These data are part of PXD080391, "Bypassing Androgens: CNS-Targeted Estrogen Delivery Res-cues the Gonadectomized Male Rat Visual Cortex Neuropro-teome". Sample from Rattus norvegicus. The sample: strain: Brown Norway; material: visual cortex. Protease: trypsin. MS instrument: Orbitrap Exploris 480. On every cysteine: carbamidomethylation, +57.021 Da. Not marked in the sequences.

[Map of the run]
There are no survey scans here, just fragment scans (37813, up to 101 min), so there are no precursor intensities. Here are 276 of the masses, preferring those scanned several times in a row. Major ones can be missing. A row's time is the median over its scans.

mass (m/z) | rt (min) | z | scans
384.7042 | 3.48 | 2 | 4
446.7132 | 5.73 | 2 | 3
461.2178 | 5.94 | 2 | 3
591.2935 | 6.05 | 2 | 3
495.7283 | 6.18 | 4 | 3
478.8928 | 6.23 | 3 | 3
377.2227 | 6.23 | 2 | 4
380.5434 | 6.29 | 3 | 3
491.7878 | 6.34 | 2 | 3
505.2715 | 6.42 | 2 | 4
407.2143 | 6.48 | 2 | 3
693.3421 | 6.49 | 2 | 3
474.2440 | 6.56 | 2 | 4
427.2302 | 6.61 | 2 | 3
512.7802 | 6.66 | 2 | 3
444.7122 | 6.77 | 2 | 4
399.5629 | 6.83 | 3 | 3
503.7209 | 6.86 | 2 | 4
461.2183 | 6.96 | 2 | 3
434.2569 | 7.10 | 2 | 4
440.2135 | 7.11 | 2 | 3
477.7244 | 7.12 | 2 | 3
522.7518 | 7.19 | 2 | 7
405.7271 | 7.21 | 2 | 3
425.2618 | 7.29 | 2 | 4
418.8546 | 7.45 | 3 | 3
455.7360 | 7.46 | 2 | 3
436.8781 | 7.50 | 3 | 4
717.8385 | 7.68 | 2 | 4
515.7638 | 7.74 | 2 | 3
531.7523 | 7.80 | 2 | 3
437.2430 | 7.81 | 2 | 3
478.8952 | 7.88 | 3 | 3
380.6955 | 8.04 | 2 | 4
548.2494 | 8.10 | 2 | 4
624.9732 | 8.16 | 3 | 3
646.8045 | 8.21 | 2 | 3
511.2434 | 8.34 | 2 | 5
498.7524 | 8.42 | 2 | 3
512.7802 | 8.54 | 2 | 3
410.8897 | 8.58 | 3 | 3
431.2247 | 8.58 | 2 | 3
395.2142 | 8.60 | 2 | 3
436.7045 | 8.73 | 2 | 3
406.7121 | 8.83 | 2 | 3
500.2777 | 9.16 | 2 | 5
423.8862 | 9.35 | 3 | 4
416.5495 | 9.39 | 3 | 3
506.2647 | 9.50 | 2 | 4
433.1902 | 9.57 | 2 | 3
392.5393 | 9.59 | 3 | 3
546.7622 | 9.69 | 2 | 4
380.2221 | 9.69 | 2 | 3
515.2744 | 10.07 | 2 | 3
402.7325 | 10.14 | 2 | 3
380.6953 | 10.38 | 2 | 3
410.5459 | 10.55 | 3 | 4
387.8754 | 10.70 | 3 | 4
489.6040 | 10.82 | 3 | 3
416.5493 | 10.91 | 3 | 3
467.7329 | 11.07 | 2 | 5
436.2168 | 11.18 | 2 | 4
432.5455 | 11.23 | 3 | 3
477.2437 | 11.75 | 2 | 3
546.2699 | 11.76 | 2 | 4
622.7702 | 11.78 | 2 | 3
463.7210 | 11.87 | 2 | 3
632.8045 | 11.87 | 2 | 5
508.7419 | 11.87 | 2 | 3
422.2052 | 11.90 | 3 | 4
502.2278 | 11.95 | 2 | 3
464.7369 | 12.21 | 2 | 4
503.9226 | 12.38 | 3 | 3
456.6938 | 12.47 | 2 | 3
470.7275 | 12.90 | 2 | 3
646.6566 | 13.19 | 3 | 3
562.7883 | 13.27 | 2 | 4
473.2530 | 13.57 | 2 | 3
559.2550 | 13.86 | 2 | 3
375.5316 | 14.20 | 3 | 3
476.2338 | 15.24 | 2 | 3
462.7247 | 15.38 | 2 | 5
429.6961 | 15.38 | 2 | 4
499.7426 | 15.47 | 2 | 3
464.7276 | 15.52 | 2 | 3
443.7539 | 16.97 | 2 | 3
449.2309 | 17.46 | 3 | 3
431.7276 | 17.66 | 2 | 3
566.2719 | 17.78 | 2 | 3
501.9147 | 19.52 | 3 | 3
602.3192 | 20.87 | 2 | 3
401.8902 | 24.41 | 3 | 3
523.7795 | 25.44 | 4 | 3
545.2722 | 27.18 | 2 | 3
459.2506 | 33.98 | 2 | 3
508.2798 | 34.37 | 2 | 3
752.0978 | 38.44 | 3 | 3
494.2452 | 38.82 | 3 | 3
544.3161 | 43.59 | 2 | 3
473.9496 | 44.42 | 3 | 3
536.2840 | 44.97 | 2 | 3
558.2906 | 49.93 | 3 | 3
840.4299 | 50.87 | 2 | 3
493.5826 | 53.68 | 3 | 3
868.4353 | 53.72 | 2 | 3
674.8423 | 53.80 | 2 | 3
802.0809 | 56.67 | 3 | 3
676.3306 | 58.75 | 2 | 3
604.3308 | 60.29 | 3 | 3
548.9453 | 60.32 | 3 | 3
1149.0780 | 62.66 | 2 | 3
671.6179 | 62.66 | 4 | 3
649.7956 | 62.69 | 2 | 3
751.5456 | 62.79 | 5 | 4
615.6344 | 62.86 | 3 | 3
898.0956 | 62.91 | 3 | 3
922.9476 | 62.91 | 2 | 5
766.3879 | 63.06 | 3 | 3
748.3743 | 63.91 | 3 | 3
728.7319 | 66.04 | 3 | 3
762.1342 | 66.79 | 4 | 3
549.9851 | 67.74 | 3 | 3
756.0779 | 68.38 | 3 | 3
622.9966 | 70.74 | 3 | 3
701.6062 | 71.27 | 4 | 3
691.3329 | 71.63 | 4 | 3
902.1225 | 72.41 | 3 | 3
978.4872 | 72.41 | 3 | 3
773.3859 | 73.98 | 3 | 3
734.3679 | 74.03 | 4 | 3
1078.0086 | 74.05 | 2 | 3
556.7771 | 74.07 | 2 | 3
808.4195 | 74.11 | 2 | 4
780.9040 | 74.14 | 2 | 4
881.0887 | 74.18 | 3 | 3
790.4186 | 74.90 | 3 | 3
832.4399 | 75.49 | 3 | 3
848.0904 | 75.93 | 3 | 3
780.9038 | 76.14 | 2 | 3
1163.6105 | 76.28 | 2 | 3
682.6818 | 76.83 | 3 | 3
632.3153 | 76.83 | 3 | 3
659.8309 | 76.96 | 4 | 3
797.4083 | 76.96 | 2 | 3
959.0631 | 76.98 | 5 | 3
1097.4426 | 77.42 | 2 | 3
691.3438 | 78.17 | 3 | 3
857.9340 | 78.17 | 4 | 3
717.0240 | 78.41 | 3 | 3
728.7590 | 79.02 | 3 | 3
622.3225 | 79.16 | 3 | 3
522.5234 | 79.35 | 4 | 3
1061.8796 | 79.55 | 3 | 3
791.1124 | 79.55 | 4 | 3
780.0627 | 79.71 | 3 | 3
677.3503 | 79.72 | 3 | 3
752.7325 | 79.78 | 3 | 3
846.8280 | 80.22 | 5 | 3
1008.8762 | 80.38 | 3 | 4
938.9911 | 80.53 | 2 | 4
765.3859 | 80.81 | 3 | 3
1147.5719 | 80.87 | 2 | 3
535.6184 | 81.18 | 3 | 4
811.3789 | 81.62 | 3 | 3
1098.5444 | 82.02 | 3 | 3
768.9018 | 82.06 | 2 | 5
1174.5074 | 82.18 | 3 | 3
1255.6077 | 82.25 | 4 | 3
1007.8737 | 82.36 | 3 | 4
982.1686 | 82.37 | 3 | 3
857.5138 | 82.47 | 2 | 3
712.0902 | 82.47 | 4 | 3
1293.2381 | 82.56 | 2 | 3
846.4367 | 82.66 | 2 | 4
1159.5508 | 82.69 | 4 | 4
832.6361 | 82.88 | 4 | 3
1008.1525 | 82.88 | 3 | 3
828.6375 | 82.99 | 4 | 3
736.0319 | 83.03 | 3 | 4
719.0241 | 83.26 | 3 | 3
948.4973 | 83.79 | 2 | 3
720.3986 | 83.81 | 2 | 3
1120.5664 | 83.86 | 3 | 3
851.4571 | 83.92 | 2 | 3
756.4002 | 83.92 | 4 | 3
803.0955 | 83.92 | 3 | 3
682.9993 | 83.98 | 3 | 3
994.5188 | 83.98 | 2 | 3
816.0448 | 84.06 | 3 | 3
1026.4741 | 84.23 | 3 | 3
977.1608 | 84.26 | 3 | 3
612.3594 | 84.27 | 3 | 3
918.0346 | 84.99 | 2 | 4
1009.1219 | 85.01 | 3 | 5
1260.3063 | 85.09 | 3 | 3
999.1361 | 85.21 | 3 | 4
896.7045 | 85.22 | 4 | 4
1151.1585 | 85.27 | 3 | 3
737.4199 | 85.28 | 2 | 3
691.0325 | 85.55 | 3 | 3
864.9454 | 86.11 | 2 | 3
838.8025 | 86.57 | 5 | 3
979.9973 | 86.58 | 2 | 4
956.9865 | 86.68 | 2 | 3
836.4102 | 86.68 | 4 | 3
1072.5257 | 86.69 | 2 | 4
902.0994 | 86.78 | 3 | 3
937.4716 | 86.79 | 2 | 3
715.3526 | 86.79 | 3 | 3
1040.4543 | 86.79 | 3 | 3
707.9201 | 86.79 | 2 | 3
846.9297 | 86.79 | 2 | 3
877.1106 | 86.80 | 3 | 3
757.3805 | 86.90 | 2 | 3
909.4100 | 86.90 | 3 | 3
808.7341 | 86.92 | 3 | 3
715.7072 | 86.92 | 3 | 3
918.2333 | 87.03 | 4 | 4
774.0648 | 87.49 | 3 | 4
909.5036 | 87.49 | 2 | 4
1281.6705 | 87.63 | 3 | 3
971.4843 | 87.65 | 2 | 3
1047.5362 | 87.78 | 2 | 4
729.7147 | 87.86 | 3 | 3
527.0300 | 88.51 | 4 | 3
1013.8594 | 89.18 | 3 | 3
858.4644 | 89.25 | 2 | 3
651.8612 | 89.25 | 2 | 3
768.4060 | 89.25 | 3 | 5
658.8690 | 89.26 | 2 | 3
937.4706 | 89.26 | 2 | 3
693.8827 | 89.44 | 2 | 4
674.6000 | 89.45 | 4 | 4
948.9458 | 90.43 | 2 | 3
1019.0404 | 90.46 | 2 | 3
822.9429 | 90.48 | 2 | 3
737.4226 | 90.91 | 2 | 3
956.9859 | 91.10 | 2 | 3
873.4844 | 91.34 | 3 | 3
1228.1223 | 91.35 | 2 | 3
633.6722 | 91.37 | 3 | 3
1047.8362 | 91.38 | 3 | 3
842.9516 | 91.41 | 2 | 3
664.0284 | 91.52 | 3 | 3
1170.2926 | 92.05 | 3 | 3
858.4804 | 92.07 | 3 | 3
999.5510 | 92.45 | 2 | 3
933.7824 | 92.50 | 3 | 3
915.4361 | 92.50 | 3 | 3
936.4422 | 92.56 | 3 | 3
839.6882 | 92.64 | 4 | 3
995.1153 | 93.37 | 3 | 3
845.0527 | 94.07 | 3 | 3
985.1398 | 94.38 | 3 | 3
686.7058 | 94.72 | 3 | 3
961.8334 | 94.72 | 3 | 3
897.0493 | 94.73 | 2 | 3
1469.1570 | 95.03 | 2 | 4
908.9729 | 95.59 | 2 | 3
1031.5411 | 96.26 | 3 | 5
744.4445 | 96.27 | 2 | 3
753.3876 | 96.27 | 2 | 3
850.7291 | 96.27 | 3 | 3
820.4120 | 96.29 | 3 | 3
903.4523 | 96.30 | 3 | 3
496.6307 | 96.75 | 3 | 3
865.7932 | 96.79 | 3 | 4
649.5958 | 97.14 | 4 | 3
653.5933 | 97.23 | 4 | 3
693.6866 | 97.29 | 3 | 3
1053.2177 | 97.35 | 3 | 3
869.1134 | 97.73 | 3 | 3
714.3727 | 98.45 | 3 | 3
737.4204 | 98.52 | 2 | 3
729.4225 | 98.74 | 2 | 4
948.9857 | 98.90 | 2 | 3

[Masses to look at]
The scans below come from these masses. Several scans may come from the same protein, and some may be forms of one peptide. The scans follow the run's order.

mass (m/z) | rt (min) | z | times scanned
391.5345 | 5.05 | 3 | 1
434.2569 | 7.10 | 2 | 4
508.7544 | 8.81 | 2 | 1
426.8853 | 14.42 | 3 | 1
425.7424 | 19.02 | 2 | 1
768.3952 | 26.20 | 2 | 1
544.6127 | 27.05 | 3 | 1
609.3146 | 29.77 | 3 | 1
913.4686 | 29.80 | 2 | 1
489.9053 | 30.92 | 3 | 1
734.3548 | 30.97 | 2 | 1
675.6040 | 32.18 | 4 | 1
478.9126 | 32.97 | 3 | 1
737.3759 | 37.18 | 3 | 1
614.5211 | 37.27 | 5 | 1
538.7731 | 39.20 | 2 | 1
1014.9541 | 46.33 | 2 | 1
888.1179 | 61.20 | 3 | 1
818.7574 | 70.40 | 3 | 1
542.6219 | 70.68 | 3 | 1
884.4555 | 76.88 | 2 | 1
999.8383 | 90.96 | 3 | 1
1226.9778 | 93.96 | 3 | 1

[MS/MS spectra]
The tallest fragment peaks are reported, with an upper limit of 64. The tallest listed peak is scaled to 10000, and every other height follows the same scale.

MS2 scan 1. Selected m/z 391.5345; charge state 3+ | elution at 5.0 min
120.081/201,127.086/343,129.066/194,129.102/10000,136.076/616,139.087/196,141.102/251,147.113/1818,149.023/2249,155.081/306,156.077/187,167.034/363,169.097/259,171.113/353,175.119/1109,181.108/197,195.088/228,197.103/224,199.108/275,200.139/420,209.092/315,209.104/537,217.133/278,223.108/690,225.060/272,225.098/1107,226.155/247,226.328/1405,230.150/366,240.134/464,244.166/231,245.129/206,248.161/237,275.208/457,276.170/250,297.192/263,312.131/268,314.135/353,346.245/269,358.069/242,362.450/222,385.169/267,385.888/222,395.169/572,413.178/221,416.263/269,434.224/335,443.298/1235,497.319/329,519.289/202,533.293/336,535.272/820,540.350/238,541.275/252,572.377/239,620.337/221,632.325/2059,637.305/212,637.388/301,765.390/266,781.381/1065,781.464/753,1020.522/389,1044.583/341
Leading candidate: HSSTKPTDATK (prob. 0.99)
Peak assignments: 147.11 y1; 248.16 y2; 434.22 y4; 535.27 y5; 632.33 y6; 225.10 b2; 312.13 b3; 413.18 b4; 541.28 b5; 129.10 y1-H2O; 230.15 y2-H2O; 209.10 y4-NH3++; 395.17 b4-H2O; 197.10 a2; 314.14 internal PTD; 385.17 internal PTDA

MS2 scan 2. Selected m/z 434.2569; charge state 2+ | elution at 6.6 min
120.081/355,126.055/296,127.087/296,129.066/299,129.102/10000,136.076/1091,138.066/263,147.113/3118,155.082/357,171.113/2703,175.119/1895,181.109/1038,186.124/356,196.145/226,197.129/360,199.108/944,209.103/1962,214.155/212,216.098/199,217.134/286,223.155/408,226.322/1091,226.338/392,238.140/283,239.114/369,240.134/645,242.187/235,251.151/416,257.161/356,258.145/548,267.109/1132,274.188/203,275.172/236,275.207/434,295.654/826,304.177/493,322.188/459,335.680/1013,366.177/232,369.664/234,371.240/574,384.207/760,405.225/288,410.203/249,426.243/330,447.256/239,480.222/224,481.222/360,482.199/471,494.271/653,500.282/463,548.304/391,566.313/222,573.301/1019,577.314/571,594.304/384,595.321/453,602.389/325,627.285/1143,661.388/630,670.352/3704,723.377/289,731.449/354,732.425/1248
Leading candidate: HLNDLKK (prob. 0.90)
Peak assignments: 147.11 y1; 275.21 y2; 251.15 b2; 480.22 b4; 129.10 y1-H2O; 223.16 a2

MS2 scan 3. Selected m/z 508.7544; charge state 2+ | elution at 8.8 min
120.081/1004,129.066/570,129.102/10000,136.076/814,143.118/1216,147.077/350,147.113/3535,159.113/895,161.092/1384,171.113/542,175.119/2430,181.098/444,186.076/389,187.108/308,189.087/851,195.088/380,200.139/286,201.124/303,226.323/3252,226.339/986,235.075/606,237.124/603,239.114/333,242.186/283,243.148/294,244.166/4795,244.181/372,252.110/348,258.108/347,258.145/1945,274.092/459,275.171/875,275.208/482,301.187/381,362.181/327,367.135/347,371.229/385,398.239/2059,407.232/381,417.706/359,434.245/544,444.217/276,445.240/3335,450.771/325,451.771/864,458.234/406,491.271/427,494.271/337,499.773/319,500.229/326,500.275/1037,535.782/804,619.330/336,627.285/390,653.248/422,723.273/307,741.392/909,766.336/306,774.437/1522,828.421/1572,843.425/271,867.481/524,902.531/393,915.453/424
Leading candidate: TSSSQQPGPK (prob. 0.99)
Peak assignments: 147.11 y1; 244.17 y2; 301.19 y3; 398.24 y4; 741.39 y7; 828.42 y8; 915.45 y9; 458.23 y9++; 189.09 b2; 129.10 y1-H2O; 258.11 b3-H2O; 161.09 a2

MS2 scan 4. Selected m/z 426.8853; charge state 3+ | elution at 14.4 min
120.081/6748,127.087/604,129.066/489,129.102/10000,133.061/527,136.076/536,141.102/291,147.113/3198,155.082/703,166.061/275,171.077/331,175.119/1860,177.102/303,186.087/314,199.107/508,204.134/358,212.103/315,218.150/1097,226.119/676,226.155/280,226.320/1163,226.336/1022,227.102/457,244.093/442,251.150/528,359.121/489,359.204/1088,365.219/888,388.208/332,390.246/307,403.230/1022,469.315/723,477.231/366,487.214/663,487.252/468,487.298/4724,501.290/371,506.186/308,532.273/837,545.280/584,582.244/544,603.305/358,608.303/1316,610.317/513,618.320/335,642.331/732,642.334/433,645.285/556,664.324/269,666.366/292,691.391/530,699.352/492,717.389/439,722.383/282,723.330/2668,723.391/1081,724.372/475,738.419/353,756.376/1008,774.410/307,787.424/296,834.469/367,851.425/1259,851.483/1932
Leading candidate: KDSEQGFPSRK (prob. 0.98)
Peak assignments: 147.11 y1; 390.25 y3; 487.30 y4; 691.39 y6; 645.29 b6; 129.10 y1-H2O; 226.12 b2-H2O; 227.10 b2-NH3; 120.08 immonium F
Likely co-fragmented peptide: KDGADFAK, charge 2, m/z 426.22; its peaks: 218.15 y2; 365.22 y3; 487.21 b5; 608.30 y6; 723.33 y7

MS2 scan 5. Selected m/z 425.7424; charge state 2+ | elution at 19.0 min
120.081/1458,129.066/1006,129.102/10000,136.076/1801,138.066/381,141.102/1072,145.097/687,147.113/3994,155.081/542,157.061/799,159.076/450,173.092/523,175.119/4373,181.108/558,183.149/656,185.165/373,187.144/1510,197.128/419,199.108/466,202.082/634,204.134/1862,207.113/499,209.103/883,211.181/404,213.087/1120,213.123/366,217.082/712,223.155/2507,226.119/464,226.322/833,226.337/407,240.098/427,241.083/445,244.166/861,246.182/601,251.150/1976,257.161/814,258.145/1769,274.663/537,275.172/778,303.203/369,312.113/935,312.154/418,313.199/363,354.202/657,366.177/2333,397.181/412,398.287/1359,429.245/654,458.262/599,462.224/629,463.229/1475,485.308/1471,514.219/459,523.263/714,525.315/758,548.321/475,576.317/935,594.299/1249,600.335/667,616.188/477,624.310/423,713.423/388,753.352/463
Leading candidate: HIDPIQK (prob. 0.99)
Peak assignments: 147.11 y1; 275.17 y2; 485.31 y4; 600.34 y5; 713.42 y6; 251.15 b2; 366.18 b3; 463.23 b4; 576.32 b5; 129.10 y1-H2O; 257.16 y2-H2O; 258.15 y2-NH3; 223.16 a2; 548.32 a5

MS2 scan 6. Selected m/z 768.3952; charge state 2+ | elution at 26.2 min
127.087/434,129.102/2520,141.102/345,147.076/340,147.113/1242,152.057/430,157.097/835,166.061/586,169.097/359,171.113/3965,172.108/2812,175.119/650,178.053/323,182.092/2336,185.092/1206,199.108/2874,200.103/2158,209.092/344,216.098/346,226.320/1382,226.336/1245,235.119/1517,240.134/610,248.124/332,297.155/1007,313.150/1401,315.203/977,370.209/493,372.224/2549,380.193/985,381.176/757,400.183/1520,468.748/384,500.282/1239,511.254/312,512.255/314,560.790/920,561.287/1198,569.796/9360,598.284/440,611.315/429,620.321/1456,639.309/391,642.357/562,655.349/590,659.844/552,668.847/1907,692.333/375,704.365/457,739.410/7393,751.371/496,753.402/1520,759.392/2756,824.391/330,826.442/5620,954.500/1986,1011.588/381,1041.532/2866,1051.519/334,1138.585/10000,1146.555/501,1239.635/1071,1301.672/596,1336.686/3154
Leading candidate: QAPTPSQSPAAQGPAK (prob. 0.99)
Peak assignments: 147.11 y1; 315.20 y3; 372.22 y4; 500.28 y5; 642.36 y7; 739.41 y8; 370.21 y8++; 826.44 y9; 954.50 y10; 1041.53 y11; 1138.59 y12; 569.80 y12++; 1239.64 y13; 620.32 y13++; 1336.69 y14; 668.85 y14++; 704.37 y15++; 200.10 b2; 297.16 b3; 129.10 y1-H2O; 468.75 y10-H2O++; 560.79 y12-H2O++; 561.29 y12-NH3++; 611.32 y13-H2O++; 659.84 y14-H2O++; 182.09 b2-H2O; 380.19 b4-H2O; 381.18 b4-NH3; 692.33 b7-H2O; 1146.56 b12-H2O; 172.11 a2; 759.39 precursor-H2O++; 141.10 internal AP-CO; 157.10 internal PS-CO; 169.10 internal AP; 171.11 internal PT-CO; 185.09 internal PS; 199.11 internal PT; 216.10 internal SQ; 240.13 internal PAA; 313.15 internal PSQ; 400.18 internal PSQS; 511.25 internal PTPSQ; 598.28 internal PTPSQS

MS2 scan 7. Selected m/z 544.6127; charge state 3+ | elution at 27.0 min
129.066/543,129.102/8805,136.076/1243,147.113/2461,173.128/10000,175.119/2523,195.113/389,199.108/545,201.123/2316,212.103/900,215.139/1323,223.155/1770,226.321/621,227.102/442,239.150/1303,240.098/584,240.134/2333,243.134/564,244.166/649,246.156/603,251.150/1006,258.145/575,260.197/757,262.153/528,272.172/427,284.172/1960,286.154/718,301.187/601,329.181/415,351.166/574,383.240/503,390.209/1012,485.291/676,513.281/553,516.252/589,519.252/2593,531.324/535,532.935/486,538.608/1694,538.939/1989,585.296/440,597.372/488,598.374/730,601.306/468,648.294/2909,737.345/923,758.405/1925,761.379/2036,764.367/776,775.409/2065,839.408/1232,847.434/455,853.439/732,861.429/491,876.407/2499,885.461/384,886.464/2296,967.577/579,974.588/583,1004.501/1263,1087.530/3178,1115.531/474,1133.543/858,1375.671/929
Leading candidate: QKEIEKDLEEQSR (prob. 0.99)
Peak assignments: 175.12 y1; 262.15 y2; 390.21 y3; 519.25 y4; 648.29 y5; 761.38 y6; 876.41 y7; 1004.50 y8; 1133.54 y9; 1375.67 y11; 1115.53 y9-H2O; 239.15 b2-H2O; 240.13 b2-NH3; 853.44 b7-H2O; 538.61 precursor-H2O+++; 538.94 precursor-NH3+++

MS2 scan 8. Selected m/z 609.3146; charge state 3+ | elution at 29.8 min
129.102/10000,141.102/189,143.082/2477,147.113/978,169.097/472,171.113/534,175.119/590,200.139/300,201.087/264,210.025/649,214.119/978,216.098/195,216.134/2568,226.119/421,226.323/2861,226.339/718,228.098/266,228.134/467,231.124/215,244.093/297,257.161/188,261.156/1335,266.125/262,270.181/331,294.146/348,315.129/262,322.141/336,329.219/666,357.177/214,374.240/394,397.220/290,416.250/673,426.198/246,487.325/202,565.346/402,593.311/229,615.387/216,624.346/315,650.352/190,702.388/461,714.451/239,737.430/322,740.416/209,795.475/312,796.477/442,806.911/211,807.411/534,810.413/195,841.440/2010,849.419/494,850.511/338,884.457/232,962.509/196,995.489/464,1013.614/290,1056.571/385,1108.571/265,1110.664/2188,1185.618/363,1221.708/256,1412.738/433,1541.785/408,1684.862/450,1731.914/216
Leading candidate: AAAAENLESKPEQAPTAK (prob. 0.99)
Peak assignments: 147.11 y1; 416.25 y4; 841.44 y8; 1056.57 y10; 1185.62 y11; 593.31 y11++; 1412.74 y13; 1541.79 y14; 806.91 y15++; 143.08 b2; 214.12 b3; 129.10 y1-H2O; 200.14 y2-H2O; 315.13 internal AEN; 357.18 internal ENL; 426.20 internal PEQA

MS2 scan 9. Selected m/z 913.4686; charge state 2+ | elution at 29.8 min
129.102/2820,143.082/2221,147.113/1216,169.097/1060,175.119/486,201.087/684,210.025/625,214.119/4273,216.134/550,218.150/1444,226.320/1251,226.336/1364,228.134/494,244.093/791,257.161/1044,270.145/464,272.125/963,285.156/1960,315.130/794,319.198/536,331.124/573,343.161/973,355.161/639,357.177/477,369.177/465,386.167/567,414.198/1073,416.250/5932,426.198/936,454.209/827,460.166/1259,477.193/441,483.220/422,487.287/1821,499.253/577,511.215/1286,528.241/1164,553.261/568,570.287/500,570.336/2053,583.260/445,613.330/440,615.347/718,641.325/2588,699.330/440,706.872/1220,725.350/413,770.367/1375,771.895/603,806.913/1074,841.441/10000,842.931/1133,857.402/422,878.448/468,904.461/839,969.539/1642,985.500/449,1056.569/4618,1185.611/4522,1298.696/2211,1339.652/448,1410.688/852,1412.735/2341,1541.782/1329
The same neutral mass as scan 8, at another charge and at about the same time. Shared peaks include that scan's y1, y4, y8, y10, y11, y13, y14 and y15++.
Leading candidate: AAAAENLESKPEQAPTAK (prob. 0.99)
Peak assignments: 147.11 y1; 218.15 y2; 319.20 y3; 416.25 y4; 487.29 y5; 615.35 y6; 841.44 y8; 969.54 y9; 1056.57 y10; 1185.61 y11; 1298.70 y12; 1412.74 y13; 706.87 y13++; 1541.78 y14; 806.91 y15++; 143.08 b2; 214.12 b3; 285.16 b4; 414.20 b5; 528.24 b6; 641.33 b7; 770.37 b8; 857.40 b9; 985.50 b10; 1339.65 b13; 1410.69 b14; 129.10 y1-H2O; 511.22 b6-NH3; 257.16 a4; 613.33 a7; 904.46 precursor-H2O++; 169.10 internal AP; 201.09 internal AE; 216.13 internal SK; 228.13 internal NL; 244.09 internal EN; 270.15 internal APT; 272.13 internal AAE; 315.13 internal AEN; 343.16 internal AAAE; 355.16 internal PEQ; 357.18 internal ENL; 386.17 internal AAEN; 426.20 internal PEQA

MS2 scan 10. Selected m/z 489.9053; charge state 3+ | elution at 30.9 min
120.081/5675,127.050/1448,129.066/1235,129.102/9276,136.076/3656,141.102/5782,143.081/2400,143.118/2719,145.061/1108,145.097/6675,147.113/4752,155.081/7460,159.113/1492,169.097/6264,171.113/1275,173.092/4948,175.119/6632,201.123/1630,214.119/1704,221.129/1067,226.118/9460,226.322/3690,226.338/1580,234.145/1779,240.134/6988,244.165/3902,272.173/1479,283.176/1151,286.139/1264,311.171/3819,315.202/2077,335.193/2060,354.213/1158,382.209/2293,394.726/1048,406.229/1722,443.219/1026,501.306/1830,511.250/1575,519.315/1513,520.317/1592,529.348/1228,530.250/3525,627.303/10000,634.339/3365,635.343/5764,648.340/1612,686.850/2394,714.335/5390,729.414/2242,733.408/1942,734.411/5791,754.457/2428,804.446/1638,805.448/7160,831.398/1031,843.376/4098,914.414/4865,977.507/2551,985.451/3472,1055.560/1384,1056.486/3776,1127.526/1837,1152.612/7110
Leading candidate: GSVPAAAAESPSMHR (prob. 0.99)
Peak assignments: 175.12 y1; 443.22 y3; 530.25 y4; 627.30 y5; 714.34 y6; 843.38 y7; 914.41 y8; 985.45 y9; 1056.49 y10; 1127.53 y11; 145.06 b2; 127.05 b2-H2O; 226.12 b3-H2O; 214.12 internal AAA; 240.13 internal PAA; 311.17 internal PAAA; 382.21 internal PAAAA; 511.25 internal PAAAAE

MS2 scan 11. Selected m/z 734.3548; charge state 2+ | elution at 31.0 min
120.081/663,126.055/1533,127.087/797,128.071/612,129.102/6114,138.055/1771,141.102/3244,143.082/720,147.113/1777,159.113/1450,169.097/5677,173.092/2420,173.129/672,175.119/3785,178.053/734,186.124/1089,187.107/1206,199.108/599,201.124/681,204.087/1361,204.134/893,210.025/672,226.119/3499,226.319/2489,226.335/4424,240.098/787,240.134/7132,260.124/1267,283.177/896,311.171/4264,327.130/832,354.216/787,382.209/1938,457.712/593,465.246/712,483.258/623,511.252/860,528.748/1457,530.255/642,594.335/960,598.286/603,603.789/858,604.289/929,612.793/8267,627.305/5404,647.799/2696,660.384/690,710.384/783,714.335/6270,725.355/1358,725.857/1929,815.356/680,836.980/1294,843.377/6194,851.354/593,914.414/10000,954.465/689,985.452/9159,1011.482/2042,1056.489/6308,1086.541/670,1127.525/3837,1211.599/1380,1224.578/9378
Same neutral mass as scan 10, in a different charge state and at about the same time. The peaks in common include that scan's y4, y5, y6, y7, y8, y9, y10 and y11.
Leading candidate: GSVPAAAAESPSMHR (prob. 0.99)
Peak assignments: 175.12 y1; 530.26 y4; 627.31 y5; 714.34 y6; 843.38 y7; 914.41 y8; 457.71 y8++; 985.45 y9; 1056.49 y10; 528.75 y10++; 1127.53 y11; 1224.58 y12; 612.79 y12++; 483.26 b6; 603.79 y12-H2O++; 226.12 b3-H2O; 465.25 b6-H2O; 725.36 precursor-H2O++; 141.10 internal PA-CO; 143.08 internal AA; 159.11 internal SV-CO; 169.10 internal PA; 187.11 internal SV; 240.13 internal PAA; 311.17 internal PAAA; 382.21 internal PAAAA; 511.25 internal PAAAAE; 604.29 y12-H2O++ iso1; 725.86 precursor-H2O++ iso1

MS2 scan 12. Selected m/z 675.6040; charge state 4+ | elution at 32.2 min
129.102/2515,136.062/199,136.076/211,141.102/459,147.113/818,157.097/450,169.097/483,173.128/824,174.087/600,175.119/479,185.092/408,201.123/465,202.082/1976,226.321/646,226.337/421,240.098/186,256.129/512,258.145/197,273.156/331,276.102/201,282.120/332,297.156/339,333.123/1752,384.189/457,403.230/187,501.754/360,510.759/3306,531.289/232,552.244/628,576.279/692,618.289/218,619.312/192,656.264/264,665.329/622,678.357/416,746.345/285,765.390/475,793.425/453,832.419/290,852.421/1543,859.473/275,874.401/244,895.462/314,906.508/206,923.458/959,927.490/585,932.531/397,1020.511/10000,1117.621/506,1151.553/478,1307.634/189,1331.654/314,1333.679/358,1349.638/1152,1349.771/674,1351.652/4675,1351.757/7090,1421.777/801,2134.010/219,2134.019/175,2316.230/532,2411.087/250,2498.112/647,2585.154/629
Leading candidate: SPAQPAGTGKSPAQPPAKTPGQQAGLEK (prob. 0.90)
Peak assignments: 147.11 y1; 927.49 y9; 1421.78 y14; 859.47 y17++; 2316.23 y24; 185.09 b2; 256.13 b3; 384.19 b4; 895.46 b10; 129.10 y1-H2O; 258.15 y2-H2O; 157.10 a2

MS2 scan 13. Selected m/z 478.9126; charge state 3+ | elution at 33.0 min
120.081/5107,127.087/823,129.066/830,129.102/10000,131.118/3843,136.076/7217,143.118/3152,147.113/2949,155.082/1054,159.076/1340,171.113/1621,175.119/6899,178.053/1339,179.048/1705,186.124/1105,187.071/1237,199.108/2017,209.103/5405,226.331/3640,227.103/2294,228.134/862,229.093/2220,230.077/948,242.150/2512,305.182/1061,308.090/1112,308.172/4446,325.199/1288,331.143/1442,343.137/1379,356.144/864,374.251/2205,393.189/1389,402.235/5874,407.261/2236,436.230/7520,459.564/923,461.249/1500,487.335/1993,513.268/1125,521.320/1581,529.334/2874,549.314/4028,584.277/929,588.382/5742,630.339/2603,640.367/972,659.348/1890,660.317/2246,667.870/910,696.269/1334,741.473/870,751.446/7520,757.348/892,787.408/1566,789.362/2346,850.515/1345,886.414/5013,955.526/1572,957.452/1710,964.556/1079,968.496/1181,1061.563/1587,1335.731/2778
Leading candidate: AHVQIPEEEPTGK (prob. 0.99)
Peak assignments: 147.11 y1; 305.18 y3; 402.24 y4; 660.32 y6; 789.36 y7; 886.41 y8; 209.10 b2; 308.17 b3; 436.23 b4; 549.31 b5; 129.10 y1-H2O; 186.12 y2-H2O; 513.27 y5-H2O; 521.32 a5; 356.14 internal PEE
Likely co-fragmented peptide: LQNNNVYTIAKR, charge 3, m/z 478.60; its peaks: 175.12 y1; 242.15 b2; 374.25 y3; 487.34 y4; 584.28 b5; 588.38 y5; 751.45 y6; 850.52 y7; 964.56 y8

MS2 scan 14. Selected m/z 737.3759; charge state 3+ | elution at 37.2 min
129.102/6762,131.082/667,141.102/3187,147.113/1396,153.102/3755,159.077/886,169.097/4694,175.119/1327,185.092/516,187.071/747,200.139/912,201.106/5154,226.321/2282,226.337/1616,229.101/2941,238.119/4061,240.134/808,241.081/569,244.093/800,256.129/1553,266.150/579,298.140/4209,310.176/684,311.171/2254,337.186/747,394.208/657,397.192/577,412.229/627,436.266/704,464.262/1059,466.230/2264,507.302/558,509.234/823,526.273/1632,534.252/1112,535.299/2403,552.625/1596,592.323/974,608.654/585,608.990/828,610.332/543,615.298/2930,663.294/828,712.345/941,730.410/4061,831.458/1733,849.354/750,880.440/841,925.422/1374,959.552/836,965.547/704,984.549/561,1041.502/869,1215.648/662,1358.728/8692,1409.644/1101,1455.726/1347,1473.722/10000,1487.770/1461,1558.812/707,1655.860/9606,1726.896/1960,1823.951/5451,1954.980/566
Leading candidate: ASPMPAPAEPSSQKTPTGTQVK (prob. 0.99)
Peak assignments: 147.11 y1; 730.41 y7; 831.46 y8; 959.55 y9; 1358.73 y13; 1487.77 y14; 1558.81 y15; 1655.86 y16; 1726.90 y17; 1823.95 y18; 1954.98 y19; 159.08 b2; 256.13 b3; 129.10 y1-H2O; 535.30 y10-H2O++; 238.12 b3-H2O; 131.08 a2; 240.13 internal APA; 266.15 internal PAP; 298.14 internal PAE; 337.19 internal PAPA; 397.19 internal PMPA; 466.23 internal PAPAE

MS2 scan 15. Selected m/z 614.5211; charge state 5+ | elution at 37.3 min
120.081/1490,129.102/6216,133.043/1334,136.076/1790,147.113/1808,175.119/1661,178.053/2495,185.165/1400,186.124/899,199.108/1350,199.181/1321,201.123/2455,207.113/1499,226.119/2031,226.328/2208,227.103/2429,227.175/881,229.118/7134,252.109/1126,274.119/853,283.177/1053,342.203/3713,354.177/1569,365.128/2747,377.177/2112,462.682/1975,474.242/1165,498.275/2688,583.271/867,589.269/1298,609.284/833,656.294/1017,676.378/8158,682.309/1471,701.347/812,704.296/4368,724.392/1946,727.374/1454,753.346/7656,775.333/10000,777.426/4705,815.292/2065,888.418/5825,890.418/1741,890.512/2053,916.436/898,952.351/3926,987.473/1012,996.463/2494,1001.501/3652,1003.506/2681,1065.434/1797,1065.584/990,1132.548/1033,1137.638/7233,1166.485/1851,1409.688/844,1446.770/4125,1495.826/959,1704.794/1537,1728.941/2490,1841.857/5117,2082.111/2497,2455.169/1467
Leading candidate: KQELDSSQAPQQPGKPPDPGRPTQPGLSK (prob. 0.90)
Peak assignments: 147.11 y1; 1137.64 y11; 1446.77 y14; 1728.94 y17; 2082.11 y20; 701.35 b6; 916.44 b8; 987.47 b9; 129.10 y1-H2O; 120.08 b2-H2O++

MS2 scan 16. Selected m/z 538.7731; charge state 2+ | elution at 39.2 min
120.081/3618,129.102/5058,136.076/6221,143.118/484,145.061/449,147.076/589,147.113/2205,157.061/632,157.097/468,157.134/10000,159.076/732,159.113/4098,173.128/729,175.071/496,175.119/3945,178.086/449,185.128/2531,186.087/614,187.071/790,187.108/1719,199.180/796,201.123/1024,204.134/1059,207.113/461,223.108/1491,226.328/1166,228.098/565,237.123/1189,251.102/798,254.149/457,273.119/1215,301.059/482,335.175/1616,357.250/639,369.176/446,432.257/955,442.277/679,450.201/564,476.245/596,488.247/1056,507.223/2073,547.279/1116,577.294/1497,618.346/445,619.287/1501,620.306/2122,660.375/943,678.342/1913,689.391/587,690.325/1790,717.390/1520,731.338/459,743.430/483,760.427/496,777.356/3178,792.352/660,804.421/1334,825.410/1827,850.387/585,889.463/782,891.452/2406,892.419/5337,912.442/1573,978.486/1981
Leading candidate: AISGQLGDMGK (prob. 0.99)
Peak assignments: 147.11 y1; 204.13 y2; 335.18 y3; 450.20 y4; 507.22 y5; 620.31 y6; 892.42 y9; 185.13 b2; 129.10 y1-H2O; 187.11 y2-NH3; 731.34 y7-NH3; 254.15 b3-H2O; 157.13 a2; 273.12 internal SGQ

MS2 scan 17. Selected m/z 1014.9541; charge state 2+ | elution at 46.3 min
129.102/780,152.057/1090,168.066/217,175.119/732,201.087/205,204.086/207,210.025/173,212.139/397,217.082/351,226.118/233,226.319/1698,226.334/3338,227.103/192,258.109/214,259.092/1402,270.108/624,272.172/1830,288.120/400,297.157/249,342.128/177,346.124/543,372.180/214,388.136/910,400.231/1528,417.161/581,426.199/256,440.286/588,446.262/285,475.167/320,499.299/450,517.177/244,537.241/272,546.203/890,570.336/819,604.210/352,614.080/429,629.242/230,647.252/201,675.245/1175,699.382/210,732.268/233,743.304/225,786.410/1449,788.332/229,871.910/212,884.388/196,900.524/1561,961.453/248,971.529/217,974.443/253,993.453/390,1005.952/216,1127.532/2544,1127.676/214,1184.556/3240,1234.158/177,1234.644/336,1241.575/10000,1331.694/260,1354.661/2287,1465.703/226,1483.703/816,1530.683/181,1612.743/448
Leading candidate: ASEEEEIGGPEDSEAVQPR (prob. 0.99)
Peak assignments: 175.12 y1; 272.17 y2; 400.23 y3; 499.30 y4; 570.34 y5; 699.38 y6; 786.41 y7; 1127.53 y10; 1184.56 y11; 1241.58 y12; 1354.66 y13; 1483.70 y14; 1612.74 y15; 288.12 b3; 417.16 b4; 546.20 b5; 675.25 b6; 788.33 b7; 1465.70 y14-H2O; 270.11 b3-H2O; 647.25 a6; 1005.95 precursor-H2O++; 201.09 internal EA; 217.08 internal SE; 226.12 internal QP; 227.10 internal PE; 259.09 internal EE; 342.13 internal PED; 346.12 internal SEE; 388.14 internal EEE; 475.17 internal SEEE; 517.18 internal EEEE; 629.24 internal PEDSEA

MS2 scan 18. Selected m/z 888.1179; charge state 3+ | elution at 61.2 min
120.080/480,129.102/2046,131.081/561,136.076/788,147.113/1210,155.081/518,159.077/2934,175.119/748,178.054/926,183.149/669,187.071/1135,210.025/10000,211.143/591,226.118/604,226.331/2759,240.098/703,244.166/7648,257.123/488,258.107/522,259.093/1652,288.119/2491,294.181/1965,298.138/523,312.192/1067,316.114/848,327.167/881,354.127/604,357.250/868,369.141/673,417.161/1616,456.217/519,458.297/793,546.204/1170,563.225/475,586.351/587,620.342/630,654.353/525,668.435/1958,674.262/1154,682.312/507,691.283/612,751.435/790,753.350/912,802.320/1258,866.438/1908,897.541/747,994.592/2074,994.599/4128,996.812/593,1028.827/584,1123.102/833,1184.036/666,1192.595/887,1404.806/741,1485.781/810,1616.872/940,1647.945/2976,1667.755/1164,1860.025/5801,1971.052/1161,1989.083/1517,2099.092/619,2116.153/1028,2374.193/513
Leading candidate: TGEEEQQPDSRPEALPGATPLTLPK with an M+1 precursor (prob. 0.99)
Peak assignments: 147.11 y1; 244.17 y2; 357.25 y3; 458.30 y4; 668.44 y6; 897.54 y9; 994.59 y10; 1404.81 y14; 1647.95 y16; 1860.03 y18; 2116.15 y20; 1123.10 y21++; 159.08 b2; 288.12 b3; 417.16 b4; 546.20 b5; 674.26 b6; 802.32 b7; 1667.76 b15; 129.10 y1-H2O; 1971.05 y19-NH3; 131.08 a2; 155.08 internal PG; 183.15 internal LP-CO; 187.07 internal GE; 211.14 internal LP; 226.12 internal QP; 240.10 internal EQ-H2O; 257.12 internal QQ; 258.11 internal EQ; 259.09 internal EE; 294.18 internal TPL-H2O; 298.14 internal PEA; 312.19 internal TPL; 316.11 internal GEE; 327.17 internal PGAT; 456.22 internal PDSR; 682.31 internal PDSRPE

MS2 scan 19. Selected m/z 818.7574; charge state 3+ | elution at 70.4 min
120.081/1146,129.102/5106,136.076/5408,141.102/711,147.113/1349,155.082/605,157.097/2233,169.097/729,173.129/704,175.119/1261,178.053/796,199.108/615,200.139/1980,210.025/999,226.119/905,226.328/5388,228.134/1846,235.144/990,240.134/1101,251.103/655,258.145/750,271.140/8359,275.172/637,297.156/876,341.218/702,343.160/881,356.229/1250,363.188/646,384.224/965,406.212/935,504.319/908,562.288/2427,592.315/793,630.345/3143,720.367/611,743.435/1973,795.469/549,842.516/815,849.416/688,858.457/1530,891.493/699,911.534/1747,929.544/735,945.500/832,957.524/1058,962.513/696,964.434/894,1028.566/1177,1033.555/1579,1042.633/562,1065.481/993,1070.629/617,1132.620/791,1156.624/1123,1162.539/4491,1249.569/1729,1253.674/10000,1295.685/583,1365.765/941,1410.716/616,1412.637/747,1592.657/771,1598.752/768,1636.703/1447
Leading candidate: VYKLPAAVSLYSPTDEQSVMQK (prob. 0.99)
Peak assignments: 147.11 y1; 275.17 y2; 406.21 y3; 592.32 y5; 720.37 y6; 849.42 y7; 964.43 y8; 1065.48 y9; 1162.54 y10; 1249.57 y11; 1412.64 y12; 504.32 b4; 743.44 b7; 842.52 b8; 929.54 b9; 1042.63 b10; 129.10 y1-H2O; 258.15 y2-NH3; 911.53 b9-H2O; 235.14 a2; 240.13 internal PAA; 136.08 immonium Y
Likely co-fragmented peptide: GVNLPGAAVDLPAVSEK, charge 2, m/z 818.95; its peaks: 157.10 b2; 271.14 b3; 363.19 y3; 384.22 b4; 630.35 y6; 858.46 y8; 957.52 y9; 1028.57 y10; 1156.62 y12; 1253.67 y13

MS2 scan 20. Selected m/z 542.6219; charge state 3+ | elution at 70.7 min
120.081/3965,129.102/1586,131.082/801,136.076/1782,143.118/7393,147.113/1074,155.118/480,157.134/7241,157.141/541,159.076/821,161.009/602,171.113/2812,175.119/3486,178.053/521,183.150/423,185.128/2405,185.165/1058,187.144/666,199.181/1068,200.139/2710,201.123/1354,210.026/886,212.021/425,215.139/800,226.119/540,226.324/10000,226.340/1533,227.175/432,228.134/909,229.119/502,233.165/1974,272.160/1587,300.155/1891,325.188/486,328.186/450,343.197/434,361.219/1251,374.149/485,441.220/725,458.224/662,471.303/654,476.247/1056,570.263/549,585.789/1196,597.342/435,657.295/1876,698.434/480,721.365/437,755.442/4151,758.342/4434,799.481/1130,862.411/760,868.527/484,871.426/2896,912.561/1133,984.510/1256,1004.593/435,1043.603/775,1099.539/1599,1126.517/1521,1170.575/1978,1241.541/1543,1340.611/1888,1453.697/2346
Leading candidate: ALSAIADLLTSEHER (prob. 0.99)
Peak assignments: 175.12 y1; 441.22 y3; 570.26 y4; 657.30 y5; 758.34 y6; 871.43 y7; 984.51 y8; 1099.54 y9; 1170.58 y10; 585.79 y10++; 721.37 y13++; 185.13 b2; 272.16 b3; 343.20 b4; 325.19 b4-H2O; 157.13 a2; 300.16 internal IAD

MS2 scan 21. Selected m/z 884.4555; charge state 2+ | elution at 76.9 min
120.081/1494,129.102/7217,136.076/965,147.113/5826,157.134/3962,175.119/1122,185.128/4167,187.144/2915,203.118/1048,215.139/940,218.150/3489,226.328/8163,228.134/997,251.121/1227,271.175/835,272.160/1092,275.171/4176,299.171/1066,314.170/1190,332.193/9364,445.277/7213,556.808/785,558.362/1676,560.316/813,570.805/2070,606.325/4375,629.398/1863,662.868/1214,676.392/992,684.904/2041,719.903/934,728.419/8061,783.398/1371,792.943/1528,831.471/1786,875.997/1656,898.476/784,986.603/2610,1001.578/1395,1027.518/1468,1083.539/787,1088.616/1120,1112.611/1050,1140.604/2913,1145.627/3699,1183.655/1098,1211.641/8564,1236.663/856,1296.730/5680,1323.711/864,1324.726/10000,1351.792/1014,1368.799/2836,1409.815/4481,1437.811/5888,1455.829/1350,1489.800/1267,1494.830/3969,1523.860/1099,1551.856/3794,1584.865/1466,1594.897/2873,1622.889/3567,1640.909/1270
Leading candidate: FMGSSLGSGLGTLGNTIR (prob. 0.90)
Peak assignments: 175.12 y1; 560.32 y5; 831.47 y8; 1001.58 y10; 1088.62 y11; 1145.63 y12; 1489.80 y16; 271.18 y2-NH3; 251.12 a2; 120.08 immonium F
Likely co-fragmented peptide: ALESPERPFLAILGGAK, charge 2, m/z 885.00; its peaks: 147.11 y1; 185.13 b2; 218.15 y2; 275.17 y3; 314.17 b3; 332.19 y4; 445.28 y5; 558.36 y6; 629.40 y7; 783.40 b7; 986.60 y10; 1027.52 b9; 1140.60 b10; 1211.64 b11; 1324.73 b12; 1368.80 y13; 1437.81 b13; 1455.83 y14; 1494.83 b14; 1551.86 b15; 1622.89 b16

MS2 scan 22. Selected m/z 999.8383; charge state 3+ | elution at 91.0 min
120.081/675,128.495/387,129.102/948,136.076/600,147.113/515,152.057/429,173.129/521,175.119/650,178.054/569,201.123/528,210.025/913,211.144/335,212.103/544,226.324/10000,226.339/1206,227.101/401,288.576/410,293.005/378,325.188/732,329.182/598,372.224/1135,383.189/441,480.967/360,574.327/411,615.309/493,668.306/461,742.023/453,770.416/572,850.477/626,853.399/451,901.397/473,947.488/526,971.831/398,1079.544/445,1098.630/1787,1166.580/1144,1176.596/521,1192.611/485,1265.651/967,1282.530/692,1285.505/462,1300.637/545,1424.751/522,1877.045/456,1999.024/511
Leading candidate: TVQPVPMGPDGLPVDASAVSN[Deamidated]NYIQTLGR (prob. 0.50); else TVQPVPMGPDGLPVDASAVSNN[Deamidated]YIQTLGR (prob. 0.40)
Same sequence; the site is what is uncertain.
Peak assignments (top candidate): 175.12 y1; 574.33 y5; 850.48 y7; 1079.54 y9; 1166.58 y10; 1265.65 y11; 201.12 b2; 329.18 b3; 1192.61 b12; 947.49 y8-NH3; 173.13 a2; 325.19 internal VQP; 383.19 internal PDGL; 136.08 immonium Y

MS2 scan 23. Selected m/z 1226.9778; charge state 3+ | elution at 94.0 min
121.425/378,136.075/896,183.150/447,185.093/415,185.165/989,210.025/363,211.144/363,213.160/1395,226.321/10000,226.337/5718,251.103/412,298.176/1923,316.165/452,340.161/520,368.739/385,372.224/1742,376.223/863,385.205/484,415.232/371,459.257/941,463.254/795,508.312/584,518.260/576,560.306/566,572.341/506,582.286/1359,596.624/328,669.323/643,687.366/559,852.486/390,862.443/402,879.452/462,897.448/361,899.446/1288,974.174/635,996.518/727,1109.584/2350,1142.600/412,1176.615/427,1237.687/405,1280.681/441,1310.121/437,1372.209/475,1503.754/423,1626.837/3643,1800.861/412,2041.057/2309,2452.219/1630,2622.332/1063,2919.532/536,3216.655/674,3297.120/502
Leading candidate: VLYSPISPLSPGNALEPAFVPYEKPLPDDISPQK (prob. 0.90)
Peak assignments: 372.22 y3; 459.26 y4; 572.34 y5; 687.37 y6; 899.45 y8; 1109.58 y10; 1237.69 y11; 1626.84 y14; 2041.06 y18; 2622.33 y24; 2919.53 y27; 3216.66 y30; 213.16 b2; 376.22 b3; 463.25 b4; 560.31 b5; 185.17 a2; 298.18 internal SPI; 316.17 internal PAF; 340.16 internal PGNA; 385.21 internal SPIS; 415.23 internal PAFV; 508.31 internal PISPL; 518.26 internal PYEK; 582.29 internal PGNALE; 136.08 immonium Y

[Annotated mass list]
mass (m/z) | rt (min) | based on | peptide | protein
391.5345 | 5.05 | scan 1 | HSSTKPTDATK | a variant or close relative of Pclo
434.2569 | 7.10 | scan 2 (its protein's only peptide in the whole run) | HLNDLKK | Pde4dip (rests on one peptide)
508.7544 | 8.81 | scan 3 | TSSSQQPGPK | Pclo
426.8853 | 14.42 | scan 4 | KDSEQGFPSRK | Pclo
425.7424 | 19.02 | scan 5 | HIDPIQK | Pclo
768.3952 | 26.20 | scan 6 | QAPTPSQSPAAQGPAK | Pclo
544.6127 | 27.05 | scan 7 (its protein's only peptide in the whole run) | QKEIEKDLEEQSR | Appl1 (rests on one peptide)
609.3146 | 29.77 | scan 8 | AAAAENLESKPEQAPTAK | Pclo
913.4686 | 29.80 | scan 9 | AAAAENLESKPEQAPTAK | Pclo
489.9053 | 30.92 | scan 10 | GSVPAAAAESPSMHR | a variant or close relative of Pclo
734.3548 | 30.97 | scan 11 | GSVPAAAAESPSMHR | a variant or close relative of Pclo
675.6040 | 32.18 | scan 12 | SPAQPAGTGKSPAQPPAKTPGQQAGLEK | Pclo
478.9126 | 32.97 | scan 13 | AHVQIPEEEPTGK | Pclo
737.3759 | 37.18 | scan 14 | ASPMPAPAEPSSQKTPTGTQVK | Pclo
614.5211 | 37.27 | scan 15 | KQELDSSQAPQQPGKPPDPGRPTQPGLSK | Pclo
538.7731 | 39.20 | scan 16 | AISGQLGDMGK | Pclo
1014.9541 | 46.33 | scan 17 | ASEEEEIGGPEDSEAVQPR | Nol3
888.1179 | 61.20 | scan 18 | TGEEEQQPDSRPEALPGATPLTLPK with an M+1 precursor | a variant or close relative of Pclo
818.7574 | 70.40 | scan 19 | VYKLPAAVSLYSPTDEQSVMQK | Pclo
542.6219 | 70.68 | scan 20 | ALSAIADLLTSEHER | Ctnnd1
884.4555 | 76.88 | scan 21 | FMGSSLGSGLGTLGNTIR | Pclo
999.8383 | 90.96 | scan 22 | TVQPVPMGPDGLPVDASAVSN[Deamidated]NYIQTLGR (site uncertain) | Ctnnd1
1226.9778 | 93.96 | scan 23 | VLYSPISPLSPGNALEPAFVPYEKPLPDDISPQK | Pclo

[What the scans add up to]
- Scans 1, 3, 4, 5, 6, 8, 9, 10, 11, 12, 13, 14, 15, 16, 18, 19, 21 and 23: 16 peptides of Protein piccolo (Pclo, Q9JKS6) or of its close relatives.
- Scans 20 and 22: 2 peptides of Catenin delta 1 (Ctnnd1, A0A8I5ZVG2). These scans cover residues 152-180 and 711-725 of its 938 residues.